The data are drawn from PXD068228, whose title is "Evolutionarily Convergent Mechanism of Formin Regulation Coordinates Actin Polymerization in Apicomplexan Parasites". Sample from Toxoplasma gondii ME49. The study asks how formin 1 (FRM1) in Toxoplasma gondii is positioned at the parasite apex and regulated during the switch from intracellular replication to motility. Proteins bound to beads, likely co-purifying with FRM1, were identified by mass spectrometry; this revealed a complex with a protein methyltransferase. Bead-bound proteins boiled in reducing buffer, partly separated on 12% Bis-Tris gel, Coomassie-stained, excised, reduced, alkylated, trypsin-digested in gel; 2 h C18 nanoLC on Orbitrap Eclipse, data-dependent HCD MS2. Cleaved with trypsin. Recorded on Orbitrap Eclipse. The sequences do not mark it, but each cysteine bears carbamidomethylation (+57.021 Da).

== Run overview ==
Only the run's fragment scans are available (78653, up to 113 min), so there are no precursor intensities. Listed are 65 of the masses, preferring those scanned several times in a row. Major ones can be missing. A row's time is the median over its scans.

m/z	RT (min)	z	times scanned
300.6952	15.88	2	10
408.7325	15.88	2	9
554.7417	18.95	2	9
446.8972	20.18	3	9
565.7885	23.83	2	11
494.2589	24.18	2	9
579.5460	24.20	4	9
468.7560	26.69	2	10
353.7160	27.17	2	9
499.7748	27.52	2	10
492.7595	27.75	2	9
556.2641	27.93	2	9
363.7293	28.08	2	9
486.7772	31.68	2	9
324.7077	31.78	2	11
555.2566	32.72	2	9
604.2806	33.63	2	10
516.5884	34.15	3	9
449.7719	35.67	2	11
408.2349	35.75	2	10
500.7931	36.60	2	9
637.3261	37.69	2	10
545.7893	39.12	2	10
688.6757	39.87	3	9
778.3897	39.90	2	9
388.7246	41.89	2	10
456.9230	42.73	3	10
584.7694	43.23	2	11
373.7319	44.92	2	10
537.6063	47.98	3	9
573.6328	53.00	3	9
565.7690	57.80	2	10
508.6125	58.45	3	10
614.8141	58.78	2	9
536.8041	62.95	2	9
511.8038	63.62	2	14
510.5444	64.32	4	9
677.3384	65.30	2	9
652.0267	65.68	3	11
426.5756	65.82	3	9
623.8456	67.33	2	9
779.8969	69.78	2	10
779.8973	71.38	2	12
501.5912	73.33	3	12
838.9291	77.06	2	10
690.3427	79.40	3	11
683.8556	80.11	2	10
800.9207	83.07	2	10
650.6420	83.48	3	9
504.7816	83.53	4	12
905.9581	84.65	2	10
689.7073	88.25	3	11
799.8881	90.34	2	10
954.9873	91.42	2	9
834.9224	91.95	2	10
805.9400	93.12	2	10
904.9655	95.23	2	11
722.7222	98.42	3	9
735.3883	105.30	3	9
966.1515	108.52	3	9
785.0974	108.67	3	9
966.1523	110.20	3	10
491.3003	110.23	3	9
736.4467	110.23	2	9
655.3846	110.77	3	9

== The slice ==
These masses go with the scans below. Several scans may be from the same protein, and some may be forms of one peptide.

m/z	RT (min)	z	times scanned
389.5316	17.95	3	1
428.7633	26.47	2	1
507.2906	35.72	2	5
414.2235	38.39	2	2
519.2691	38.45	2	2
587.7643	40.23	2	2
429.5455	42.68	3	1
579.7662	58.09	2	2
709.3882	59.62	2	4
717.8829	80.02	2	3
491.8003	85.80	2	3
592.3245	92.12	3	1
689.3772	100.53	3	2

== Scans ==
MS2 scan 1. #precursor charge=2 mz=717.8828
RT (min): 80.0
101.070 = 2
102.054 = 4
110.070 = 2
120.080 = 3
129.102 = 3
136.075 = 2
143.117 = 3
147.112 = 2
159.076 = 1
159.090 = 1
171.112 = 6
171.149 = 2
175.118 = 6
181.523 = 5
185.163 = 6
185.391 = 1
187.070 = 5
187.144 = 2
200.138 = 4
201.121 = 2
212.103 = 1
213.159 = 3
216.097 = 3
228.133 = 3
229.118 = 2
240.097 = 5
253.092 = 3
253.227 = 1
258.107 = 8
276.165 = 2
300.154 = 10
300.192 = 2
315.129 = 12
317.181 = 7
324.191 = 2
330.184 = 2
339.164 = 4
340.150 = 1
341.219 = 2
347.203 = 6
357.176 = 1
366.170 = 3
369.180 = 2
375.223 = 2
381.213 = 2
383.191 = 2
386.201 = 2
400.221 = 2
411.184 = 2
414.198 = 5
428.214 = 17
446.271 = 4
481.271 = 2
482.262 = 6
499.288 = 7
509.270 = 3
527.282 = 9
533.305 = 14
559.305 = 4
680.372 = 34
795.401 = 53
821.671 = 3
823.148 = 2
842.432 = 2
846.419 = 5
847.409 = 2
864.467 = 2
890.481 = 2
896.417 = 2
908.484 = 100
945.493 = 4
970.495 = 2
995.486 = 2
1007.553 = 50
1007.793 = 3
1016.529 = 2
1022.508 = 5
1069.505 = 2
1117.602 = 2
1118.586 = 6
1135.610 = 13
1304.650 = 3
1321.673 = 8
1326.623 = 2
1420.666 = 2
Hits:
1) LGEQVLDFSVATR, probability 0.99
Interpreted peaks: 101.070 imm. Q, 102.054 imm. E, 120.080 imm. F, 143.117 a2, 159.076 int. GE-CO, 171.112 b2, 175.118 y1, 185.163 int. VL-CO, 187.070 int. GE, 200.138 int. QV-CO, 201.121 int. LD-CO, 213.159 int. VL, 228.133 int. QV, 229.118 int. LD, 240.097 int. EQ-H2O, 258.107 int. EQ, 276.165 y2, 300.154 b3, 315.129 int. GEQ, 339.164 int. EQV-H2O, 341.219 int. QVL, 347.203 y3, 357.176 int. EQV, 400.221 a4, 411.184 b4-NH3, 414.198 int. GEQV, 428.214 b4, 446.271 y4, 499.288 a5, 509.270 b5-H2O, 527.282 b5, 533.305 y5, 559.305 y10-H2O(2+), 680.372 y6, 795.401 y7, 890.481 y8-H2O, 908.484 y8, 1007.553 y9, 1117.602 y10-H2O, 1118.586 y10-NH3, 1135.610 y10, 1304.650 y12-NH3, 1321.673 y12

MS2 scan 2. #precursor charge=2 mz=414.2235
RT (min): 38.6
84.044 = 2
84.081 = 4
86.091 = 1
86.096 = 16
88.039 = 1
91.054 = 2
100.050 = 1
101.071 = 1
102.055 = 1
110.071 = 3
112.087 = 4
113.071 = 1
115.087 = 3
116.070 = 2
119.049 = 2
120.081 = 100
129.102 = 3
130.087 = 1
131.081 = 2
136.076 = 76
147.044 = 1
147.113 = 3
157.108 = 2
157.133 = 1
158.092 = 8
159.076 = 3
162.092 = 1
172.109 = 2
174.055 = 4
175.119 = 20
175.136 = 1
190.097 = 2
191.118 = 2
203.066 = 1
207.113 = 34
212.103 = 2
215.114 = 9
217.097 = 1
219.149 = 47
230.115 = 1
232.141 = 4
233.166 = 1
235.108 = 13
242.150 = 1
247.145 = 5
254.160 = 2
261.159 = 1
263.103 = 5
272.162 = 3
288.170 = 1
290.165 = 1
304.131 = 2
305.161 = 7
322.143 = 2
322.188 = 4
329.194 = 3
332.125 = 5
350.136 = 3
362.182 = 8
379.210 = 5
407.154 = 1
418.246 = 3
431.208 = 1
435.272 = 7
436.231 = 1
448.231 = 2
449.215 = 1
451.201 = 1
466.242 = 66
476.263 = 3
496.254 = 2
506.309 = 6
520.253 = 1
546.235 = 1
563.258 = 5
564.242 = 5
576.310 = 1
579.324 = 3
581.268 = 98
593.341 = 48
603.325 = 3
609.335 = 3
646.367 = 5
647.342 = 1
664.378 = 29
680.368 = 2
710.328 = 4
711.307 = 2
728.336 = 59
Hits:
1) YASALFR, probability 0.99
Interpreted peaks: 86.096 imm. L/I, 112.087 imm. R-NH3, 120.081 imm. F, 131.081 int. AS-CO, 136.076 imm. Y, 157.108 y1-H2O, 158.092 y1-NH3, 159.076 int. AS, 175.119 y1, 207.113 a2, 212.103 int. ASA-H2O, 217.097 b2-H2O, 230.115 int. ASA, 233.166 int. LF-CO, 235.108 b2, 261.159 int. LF, 272.162 int. SAL, 288.170 y5-H2O(2+), 304.131 b3-H2O, 305.161 y2-NH3, 322.143 b3, 322.188 y2, 418.246 y3-NH3, 435.272 y3, 506.309 y4, 576.310 y5-NH3, 593.341 y5, 646.367 y6-H2O, 664.378 y6
Looks chimeric with: VFDSFGR/2 at m/z 414.21, with 232.141 y2, 247.145 b2, 379.210 y3, 466.242 y4, 581.268 y5, 728.336 y6

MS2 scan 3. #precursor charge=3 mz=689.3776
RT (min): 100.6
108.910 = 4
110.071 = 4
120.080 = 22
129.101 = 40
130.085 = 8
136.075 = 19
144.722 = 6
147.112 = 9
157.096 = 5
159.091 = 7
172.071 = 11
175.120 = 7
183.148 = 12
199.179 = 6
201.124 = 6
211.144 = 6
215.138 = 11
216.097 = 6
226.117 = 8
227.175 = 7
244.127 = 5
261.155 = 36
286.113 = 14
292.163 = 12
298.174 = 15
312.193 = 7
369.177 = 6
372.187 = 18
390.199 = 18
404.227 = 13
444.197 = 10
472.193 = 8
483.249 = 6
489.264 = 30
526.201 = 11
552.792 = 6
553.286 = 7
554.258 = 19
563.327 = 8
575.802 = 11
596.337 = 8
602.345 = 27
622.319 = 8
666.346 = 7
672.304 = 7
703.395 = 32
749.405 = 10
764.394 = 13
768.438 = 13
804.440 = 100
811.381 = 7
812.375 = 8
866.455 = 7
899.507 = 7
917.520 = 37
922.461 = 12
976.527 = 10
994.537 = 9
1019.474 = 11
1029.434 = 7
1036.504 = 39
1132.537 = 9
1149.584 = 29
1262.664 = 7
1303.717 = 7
Hits:
1) YKFDPLTGNLLTTLVENK, probability 0.99
Interpreted peaks: 120.080 imm. F, 129.101 y1-H2O, 130.085 y1-NH3, 136.075 imm. Y, 147.112 y1, 172.071 int. GN, 183.148 int. PL-CO, 199.179 int. LL-CO, 211.144 int. PL, 215.138 int. LT, 227.175 int. LL, 244.127 y2-NH3, 261.155 y2, 292.163 b2, 372.187 y3-H2O, 390.199 y3, 483.249 int. PLTGN, 489.264 y4, 554.258 b4, 596.337 int. PLTGNL, 602.345 y5, 703.395 y6, 764.394 b6, 804.440 y7, 899.507 y8-H2O, 917.520 y8, 922.461 b8, 1019.474 b9-NH3, 1036.504 b9, 1149.584 b10, 1262.664 b11

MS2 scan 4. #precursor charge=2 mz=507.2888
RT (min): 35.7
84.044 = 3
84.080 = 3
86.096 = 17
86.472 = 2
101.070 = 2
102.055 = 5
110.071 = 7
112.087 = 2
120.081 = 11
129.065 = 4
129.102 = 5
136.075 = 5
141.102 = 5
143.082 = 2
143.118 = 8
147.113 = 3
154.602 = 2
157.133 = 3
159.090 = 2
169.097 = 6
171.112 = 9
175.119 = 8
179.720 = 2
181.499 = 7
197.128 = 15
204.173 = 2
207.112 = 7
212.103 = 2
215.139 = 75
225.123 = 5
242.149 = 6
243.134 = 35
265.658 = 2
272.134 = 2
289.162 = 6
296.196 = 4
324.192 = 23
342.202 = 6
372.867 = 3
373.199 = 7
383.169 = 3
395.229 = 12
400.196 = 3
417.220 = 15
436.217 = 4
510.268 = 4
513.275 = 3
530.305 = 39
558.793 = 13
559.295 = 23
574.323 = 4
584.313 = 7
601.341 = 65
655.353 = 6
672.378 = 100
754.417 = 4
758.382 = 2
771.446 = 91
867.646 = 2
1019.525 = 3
Hits:
1) EIVAALQNR, probability 0.99
Interpreted peaks: 84.044 imm. E-H2O, 86.096 imm. L/I, 101.070 imm. Q, 102.055 a1, 112.087 imm. R-NH3, 143.082 int. AA, 143.118 int. VA-CO, 171.112 int. VA, 175.119 y1, 215.139 a2, 225.123 b2-H2O, 242.149 int. LQ, 243.134 b2, 265.658 y4(2+), 272.134 y2-NH3, 289.162 y2, 324.192 b3-H2O, 342.202 b3, 395.229 b4-H2O, 400.196 y3-NH3, 417.220 y3, 513.275 y4-NH3, 530.305 y4, 584.313 y5-NH3, 601.341 y5, 655.353 y6-NH3, 672.378 y6, 754.417 y7-NH3, 771.446 y7

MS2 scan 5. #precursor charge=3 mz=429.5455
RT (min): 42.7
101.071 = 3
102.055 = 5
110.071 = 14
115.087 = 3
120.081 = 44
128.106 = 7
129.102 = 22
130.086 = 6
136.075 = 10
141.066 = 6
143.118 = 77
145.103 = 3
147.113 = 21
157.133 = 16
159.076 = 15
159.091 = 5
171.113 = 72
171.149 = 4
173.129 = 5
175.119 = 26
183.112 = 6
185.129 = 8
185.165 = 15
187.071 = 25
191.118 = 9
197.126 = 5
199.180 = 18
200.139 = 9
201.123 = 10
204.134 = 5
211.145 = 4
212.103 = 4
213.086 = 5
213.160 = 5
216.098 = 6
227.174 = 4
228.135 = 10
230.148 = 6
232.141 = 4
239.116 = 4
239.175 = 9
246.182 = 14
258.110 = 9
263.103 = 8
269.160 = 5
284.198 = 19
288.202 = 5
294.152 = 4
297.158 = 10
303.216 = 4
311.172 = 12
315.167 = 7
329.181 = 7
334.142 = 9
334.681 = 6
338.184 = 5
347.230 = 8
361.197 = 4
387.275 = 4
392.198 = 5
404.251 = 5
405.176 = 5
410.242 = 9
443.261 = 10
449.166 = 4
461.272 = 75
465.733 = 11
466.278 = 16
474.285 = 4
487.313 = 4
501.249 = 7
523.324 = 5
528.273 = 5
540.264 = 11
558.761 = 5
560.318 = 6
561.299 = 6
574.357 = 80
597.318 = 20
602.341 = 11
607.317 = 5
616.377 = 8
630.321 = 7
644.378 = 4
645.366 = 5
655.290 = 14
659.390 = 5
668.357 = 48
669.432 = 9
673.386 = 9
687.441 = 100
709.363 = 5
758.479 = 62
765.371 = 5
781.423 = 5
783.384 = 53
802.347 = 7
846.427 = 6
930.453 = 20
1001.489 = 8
Hits:
1) VADAFDAMYRK, probability 0.99
Interpreted peaks: 120.081 imm. F, 129.102 y1-H2O, 130.086 y1-NH3, 136.075 imm. Y, 143.118 a2, 147.113 y1, 171.113 b2, 258.110 int. ADA, 303.216 y2, 334.142 int. DAF, 334.681 y5(2+), 392.198 y6(2+), 405.176 int. ADAF, 449.166 int. DAFD, 465.733 y7(2+), 466.278 y3, 501.249 y8(2+), 558.761 y9(2+), 597.318 y4, 668.357 y5, 765.371 y6-H2O, 783.384 y6, 930.453 y7, 1001.489 y8
Looks chimeric with: VALLGGTVK/2 at m/z 429.28, with 246.182 y2, 284.198 b3, 347.230 y3, 404.251 y4, 461.272 y5, 574.357 y6, 687.441 y7, 758.479 y8

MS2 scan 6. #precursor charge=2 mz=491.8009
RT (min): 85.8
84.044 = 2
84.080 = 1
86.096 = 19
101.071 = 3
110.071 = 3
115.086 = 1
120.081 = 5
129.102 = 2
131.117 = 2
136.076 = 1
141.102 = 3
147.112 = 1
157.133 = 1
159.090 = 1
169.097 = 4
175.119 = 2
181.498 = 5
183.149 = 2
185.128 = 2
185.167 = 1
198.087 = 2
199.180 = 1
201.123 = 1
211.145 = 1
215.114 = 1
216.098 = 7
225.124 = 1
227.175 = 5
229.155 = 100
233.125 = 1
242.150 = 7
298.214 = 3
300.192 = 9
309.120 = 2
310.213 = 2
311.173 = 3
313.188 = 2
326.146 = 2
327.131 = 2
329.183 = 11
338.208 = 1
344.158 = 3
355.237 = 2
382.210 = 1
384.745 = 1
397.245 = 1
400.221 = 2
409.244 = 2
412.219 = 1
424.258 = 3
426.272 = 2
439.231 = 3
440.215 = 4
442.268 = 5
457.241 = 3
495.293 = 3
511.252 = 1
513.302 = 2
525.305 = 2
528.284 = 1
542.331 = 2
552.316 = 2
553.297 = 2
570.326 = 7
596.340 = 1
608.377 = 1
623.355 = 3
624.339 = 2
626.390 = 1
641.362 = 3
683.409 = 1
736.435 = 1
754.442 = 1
Hits:
1) LQSQLLAPL, probability 0.99
Interpreted peaks: 84.044 imm. Q-NH3, 86.096 imm. L/I, 101.071 imm. Q, 141.102 int. AP-CO, 157.133 int. LA-CO, 169.097 int. AP, 185.128 int. LA, 198.087 int. QS-H2O, 199.180 int. LL-CO, 211.145 y2-H2O, 216.098 int. QS, 225.124 b2-NH3, 227.175 int. LL, 229.155 y2, 242.150 b2, 298.214 int. LLA, 300.192 y3, 311.173 b3-H2O, 326.146 int. QSQ-H2O, 329.183 b3, 344.158 int. QSQ, 355.237 int. QLL, 426.272 int. QLLA, 439.231 b4-H2O, 440.215 b4-NH3, 442.268 int. SQLL, 457.241 b4, 542.331 a5, 552.316 b5-H2O, 553.297 b5-NH3, 570.326 b5, 683.409 b6, 736.435 b7-H2O, 754.442 b7

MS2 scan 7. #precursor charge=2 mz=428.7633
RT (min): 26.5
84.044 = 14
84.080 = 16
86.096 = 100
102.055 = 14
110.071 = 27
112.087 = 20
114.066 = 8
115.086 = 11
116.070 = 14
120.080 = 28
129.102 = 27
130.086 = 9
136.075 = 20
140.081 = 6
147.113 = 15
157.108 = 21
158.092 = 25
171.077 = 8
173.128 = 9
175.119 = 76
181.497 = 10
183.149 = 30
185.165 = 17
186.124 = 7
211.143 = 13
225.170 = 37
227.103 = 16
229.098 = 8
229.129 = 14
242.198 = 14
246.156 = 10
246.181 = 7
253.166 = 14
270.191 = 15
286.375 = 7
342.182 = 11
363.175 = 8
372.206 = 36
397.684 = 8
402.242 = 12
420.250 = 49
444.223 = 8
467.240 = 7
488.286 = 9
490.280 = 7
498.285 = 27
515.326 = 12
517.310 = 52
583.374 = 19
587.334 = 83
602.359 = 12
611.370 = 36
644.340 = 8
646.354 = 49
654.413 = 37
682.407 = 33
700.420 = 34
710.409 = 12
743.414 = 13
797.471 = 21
Hits:
1) RLPMLAR, probability 0.99
Interpreted peaks: 86.096 imm. L/I, 112.087 imm. R-NH3, 157.108 y1-H2O, 158.092 y1-NH3, 175.119 y1, 183.149 int. LP-CO, 211.143 int. LP, 229.098 int. PM, 229.129 y2-NH3, 242.198 a2, 246.156 y2, 253.166 b2-NH3, 270.191 b2, 342.182 int. LPM, 420.250 parent-NH3(2+), 490.280 y4, 498.285 b4, 583.374 a5, 587.334 y5, 611.370 b5, 654.413 a6, 682.407 b6, 700.420 y6

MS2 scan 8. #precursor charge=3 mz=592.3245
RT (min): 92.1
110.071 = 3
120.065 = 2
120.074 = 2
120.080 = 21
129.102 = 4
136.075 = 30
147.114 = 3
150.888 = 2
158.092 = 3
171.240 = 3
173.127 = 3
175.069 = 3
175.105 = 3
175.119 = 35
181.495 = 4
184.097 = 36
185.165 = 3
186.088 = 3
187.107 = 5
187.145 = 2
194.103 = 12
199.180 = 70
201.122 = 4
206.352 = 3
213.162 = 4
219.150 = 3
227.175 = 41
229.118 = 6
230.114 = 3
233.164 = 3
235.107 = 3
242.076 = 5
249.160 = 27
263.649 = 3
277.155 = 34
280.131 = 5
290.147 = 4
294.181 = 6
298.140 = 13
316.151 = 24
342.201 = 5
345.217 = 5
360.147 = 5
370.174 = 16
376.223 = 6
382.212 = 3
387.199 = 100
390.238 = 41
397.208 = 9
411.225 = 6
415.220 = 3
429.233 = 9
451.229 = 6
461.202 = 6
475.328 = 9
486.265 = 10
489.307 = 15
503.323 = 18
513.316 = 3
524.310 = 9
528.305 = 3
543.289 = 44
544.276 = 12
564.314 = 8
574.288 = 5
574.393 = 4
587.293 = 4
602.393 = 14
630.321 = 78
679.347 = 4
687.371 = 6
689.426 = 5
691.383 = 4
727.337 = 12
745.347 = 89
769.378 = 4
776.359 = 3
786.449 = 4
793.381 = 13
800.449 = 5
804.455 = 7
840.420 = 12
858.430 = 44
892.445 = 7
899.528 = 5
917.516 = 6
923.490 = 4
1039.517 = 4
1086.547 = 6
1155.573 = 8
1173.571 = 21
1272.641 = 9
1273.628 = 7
Relative to scan 3, the neutral mass is about 291.16 Da lighter. Recurring here: that scan's y1, y7 and y8. Moved by the same mass: that scan's b9 to 745.347 (b7 here), b10 to 858.430 (b8 here).
Hits:
1) FDPLTGNLLTTLVENK, probability 0.80
2) something else, probability 0.20
Interpreted peaks: 120.080 imm. F, 129.102 y1-H2O, 147.114 y1, 235.107 a2, 564.314 y10-NH3(2+), 574.288 b5, 727.337 b7-H2O, 745.347 b7, 786.449 y7-H2O, 804.455 y7, 840.420 b8-H2O, 858.430 b8, 899.528 y8-H2O, 917.516 y8

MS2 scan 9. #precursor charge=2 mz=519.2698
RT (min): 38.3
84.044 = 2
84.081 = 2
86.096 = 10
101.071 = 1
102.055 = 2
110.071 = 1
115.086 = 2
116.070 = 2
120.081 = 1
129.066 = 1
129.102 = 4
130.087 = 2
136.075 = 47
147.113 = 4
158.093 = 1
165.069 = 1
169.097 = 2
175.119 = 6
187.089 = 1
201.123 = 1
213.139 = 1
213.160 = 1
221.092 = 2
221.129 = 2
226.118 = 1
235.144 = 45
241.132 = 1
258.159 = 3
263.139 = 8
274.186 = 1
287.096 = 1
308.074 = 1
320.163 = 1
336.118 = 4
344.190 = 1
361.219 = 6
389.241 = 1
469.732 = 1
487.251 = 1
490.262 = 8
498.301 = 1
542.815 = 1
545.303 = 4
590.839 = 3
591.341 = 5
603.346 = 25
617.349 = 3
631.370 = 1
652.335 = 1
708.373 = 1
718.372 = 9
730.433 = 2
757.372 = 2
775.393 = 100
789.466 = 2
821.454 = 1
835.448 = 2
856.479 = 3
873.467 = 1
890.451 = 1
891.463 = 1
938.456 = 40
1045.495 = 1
Hits:
1) VYGDLESVR, probability 0.99
Interpreted peaks: 84.044 imm. E-H2O, 86.096 imm. L/I, 102.055 imm. E, 136.075 imm. Y, 158.093 y1-NH3, 175.119 y1, 221.092 int. YG, 235.144 a2, 263.139 b2, 274.186 y2, 320.163 b3, 336.118 int. YGD, 344.190 y3-NH3, 361.219 y3, 469.732 y8(2+), 490.262 y4, 603.346 y5, 718.372 y6, 775.393 y7, 938.456 y8

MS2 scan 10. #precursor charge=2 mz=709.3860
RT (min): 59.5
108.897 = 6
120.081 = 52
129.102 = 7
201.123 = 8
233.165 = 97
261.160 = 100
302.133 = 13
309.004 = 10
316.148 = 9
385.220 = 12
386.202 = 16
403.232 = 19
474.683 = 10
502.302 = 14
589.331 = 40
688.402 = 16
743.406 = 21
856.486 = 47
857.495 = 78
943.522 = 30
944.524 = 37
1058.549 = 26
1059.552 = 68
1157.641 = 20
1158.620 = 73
Hits:
1) LFVDSPAVSVQQK, probability 0.99
Interpreted peaks: 120.081 imm. F, 129.102 y1-H2O, 233.165 a2, 261.160 b2, 302.133 int. VDS, 385.220 y3-H2O, 386.202 y3-NH3, 403.232 y3, 502.302 y4, 589.331 y5, 688.402 y6, 856.486 y8, 943.522 y9, 1058.549 y10

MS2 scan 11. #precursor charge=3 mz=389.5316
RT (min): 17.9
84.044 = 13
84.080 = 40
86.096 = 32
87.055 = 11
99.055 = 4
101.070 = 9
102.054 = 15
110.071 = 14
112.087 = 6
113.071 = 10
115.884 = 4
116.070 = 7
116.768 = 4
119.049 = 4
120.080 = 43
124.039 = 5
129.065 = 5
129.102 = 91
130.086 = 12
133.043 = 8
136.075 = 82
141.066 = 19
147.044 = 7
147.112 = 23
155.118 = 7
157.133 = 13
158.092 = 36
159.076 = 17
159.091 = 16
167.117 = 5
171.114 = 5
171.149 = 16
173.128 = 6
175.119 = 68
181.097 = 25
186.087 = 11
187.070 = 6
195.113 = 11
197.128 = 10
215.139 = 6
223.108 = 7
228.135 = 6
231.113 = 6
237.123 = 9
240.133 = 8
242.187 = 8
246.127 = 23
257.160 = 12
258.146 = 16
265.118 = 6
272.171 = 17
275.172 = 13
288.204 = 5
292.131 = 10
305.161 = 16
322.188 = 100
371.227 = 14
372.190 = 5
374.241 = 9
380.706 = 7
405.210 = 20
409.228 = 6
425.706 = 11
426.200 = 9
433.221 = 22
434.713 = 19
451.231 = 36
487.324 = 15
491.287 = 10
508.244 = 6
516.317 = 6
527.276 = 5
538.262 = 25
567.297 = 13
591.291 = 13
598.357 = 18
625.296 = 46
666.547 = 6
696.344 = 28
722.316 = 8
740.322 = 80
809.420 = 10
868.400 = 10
Hits:
1) NALKDSSEFR, probability 0.99
Interpreted peaks: 84.044 imm. E-H2O, 84.080 imm. K-NH3, 86.096 imm. L/I, 87.055 a1, 102.054 imm. E, 112.087 imm. R-NH3, 120.080 imm. F, 158.092 a2, 175.119 y1, 186.087 b2, 242.187 int. LK, 305.161 y2-NH3, 322.188 y2, 425.706 y7-H2O(2+), 426.200 y7-NH3(2+), 433.221 y3-H2O, 434.713 y7(2+), 451.231 y3, 538.262 y4, 625.296 y5, 722.316 y6-H2O, 740.322 y6

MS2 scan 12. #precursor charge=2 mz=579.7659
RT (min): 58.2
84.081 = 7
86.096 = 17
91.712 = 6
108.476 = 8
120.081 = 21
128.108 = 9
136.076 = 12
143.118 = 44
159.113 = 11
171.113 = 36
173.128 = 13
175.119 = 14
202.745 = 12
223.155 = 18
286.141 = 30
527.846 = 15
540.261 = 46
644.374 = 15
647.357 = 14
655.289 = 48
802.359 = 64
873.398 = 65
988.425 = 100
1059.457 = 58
Compared with scan 5, the neutral mass is about 128.10 Da lighter. The peaks in common include that scan's b2. Moved by the same mass: scan 5's y2 to 175.119 (y1 here), y5 to 540.261 (y4 here), y6 to 655.289 (y5 here), y7 to 802.359 (y6 here), y8 to 873.398 (y7 here).
Hits:
1) VADAFDAMYR, probability 0.99
Interpreted peaks: 120.081 imm. F, 136.076 imm. Y, 143.118 a2, 171.113 b2, 175.119 y1, 286.141 b3, 540.261 y4, 655.289 y5, 802.359 y6, 873.398 y7, 988.425 y8, 1059.457 y9

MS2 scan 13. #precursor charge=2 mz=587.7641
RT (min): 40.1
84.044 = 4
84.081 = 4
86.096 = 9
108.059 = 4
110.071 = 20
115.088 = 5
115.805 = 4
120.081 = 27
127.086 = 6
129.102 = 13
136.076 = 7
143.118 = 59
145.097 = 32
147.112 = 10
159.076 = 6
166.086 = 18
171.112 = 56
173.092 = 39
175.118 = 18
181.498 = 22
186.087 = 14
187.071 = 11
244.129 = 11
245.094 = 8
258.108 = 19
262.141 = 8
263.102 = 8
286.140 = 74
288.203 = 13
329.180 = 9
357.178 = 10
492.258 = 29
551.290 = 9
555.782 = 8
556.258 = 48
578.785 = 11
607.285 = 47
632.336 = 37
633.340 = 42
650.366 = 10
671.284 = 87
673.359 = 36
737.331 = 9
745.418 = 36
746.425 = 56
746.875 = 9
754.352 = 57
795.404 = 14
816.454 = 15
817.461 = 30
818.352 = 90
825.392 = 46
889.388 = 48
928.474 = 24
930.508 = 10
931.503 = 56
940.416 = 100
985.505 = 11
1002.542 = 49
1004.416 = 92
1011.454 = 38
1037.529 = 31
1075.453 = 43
Against scan 12, this peptide measures about 16.00 Da heavier. Shared peaks include scan 12's b2, b3 and y1. Shifted by that mass: that scan's y4 to 556.258, y5 to 671.284, y6 to 818.352, y7 to 889.388, y8 to 1004.416.
Hits:
1) VADAFDAM[Oxidation]YR, probability 0.99
Interpreted peaks: 120.081 imm. F, 136.076 imm. Y, 143.118 a2, 171.112 b2, 175.118 y1, 258.108 int. ADA, 286.140 b3, 329.180 a4, 357.178 b4, 492.258 y4-CH4SO, 556.258 y4, 607.285 y5-CH4SO, 671.284 y5, 754.352 y6-CH4SO, 818.352 y6, 825.392 y7-CH4SO, 889.388 y7, 940.416 y8-CH4SO, 1004.416 y8, 1011.454 y9-CH4SO, 1075.453 y9
Looks chimeric with: TAANALSQELR/2 at m/z 587.31, with 173.092 b2, 244.129 b3, 288.203 y2, 632.336 y5, 745.418 y6, 816.454 y7, 930.508 y8

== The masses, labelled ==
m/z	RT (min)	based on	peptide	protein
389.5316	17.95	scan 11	NALKDSSEFR	ATP synthase F1, delta subunit protein (A0A125YKG0)
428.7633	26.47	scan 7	RLPMLAR	ATP synthase F1, delta subunit protein (A0A125YKG0)
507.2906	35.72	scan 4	EIVAALQNR	ATP synthase F1, delta subunit protein (A0A125YKG0)
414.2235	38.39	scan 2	YASALFR	ATP synthase F1, delta subunit protein (A0A125YKG0)
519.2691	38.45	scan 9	VYGDLESVR	ATP synthase F1, delta subunit protein (A0A125YKG0)
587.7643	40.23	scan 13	VADAFDAM[Oxidation]YR	ATP synthase F1, delta subunit protein (A0A125YKG0)
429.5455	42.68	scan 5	VADAFDAMYRK	ATP synthase F1, delta subunit protein (A0A125YKG0)
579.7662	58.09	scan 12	VADAFDAMYR	ATP synthase F1, delta subunit protein (A0A125YKG0)
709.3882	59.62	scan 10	LFVDSPAVSVQQK	ATP synthase F1, delta subunit protein (A0A125YKG0)
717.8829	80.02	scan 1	LGEQVLDFSVATR	ATP synthase F1, delta subunit protein (A0A125YKG0)
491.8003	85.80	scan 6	LQSQLLAPL	ATP synthase F1, delta subunit protein (A0A125YKG0)
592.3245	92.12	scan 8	FDPLTGNLLTTLVENK (uncertain)	ATP synthase F1, delta subunit protein (A0A125YKG0), if the peptide is right
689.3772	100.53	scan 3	YKFDPLTGNLLTTLVENK	ATP synthase F1, delta subunit protein (A0A125YKG0)

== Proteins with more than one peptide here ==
- Scans 1, 2, 3, 4, 5, 6, 7, 9, 10, 11, 12 and 13: 11 peptides of ATP synthase F1, delta subunit protein (TGME49_284540, A0A125YKG0). These scans cover residues 79-85, 96-127, 138-173, 195-203, 228-240 and 244-252 of its 252 residues. Scan 8 may belong here too.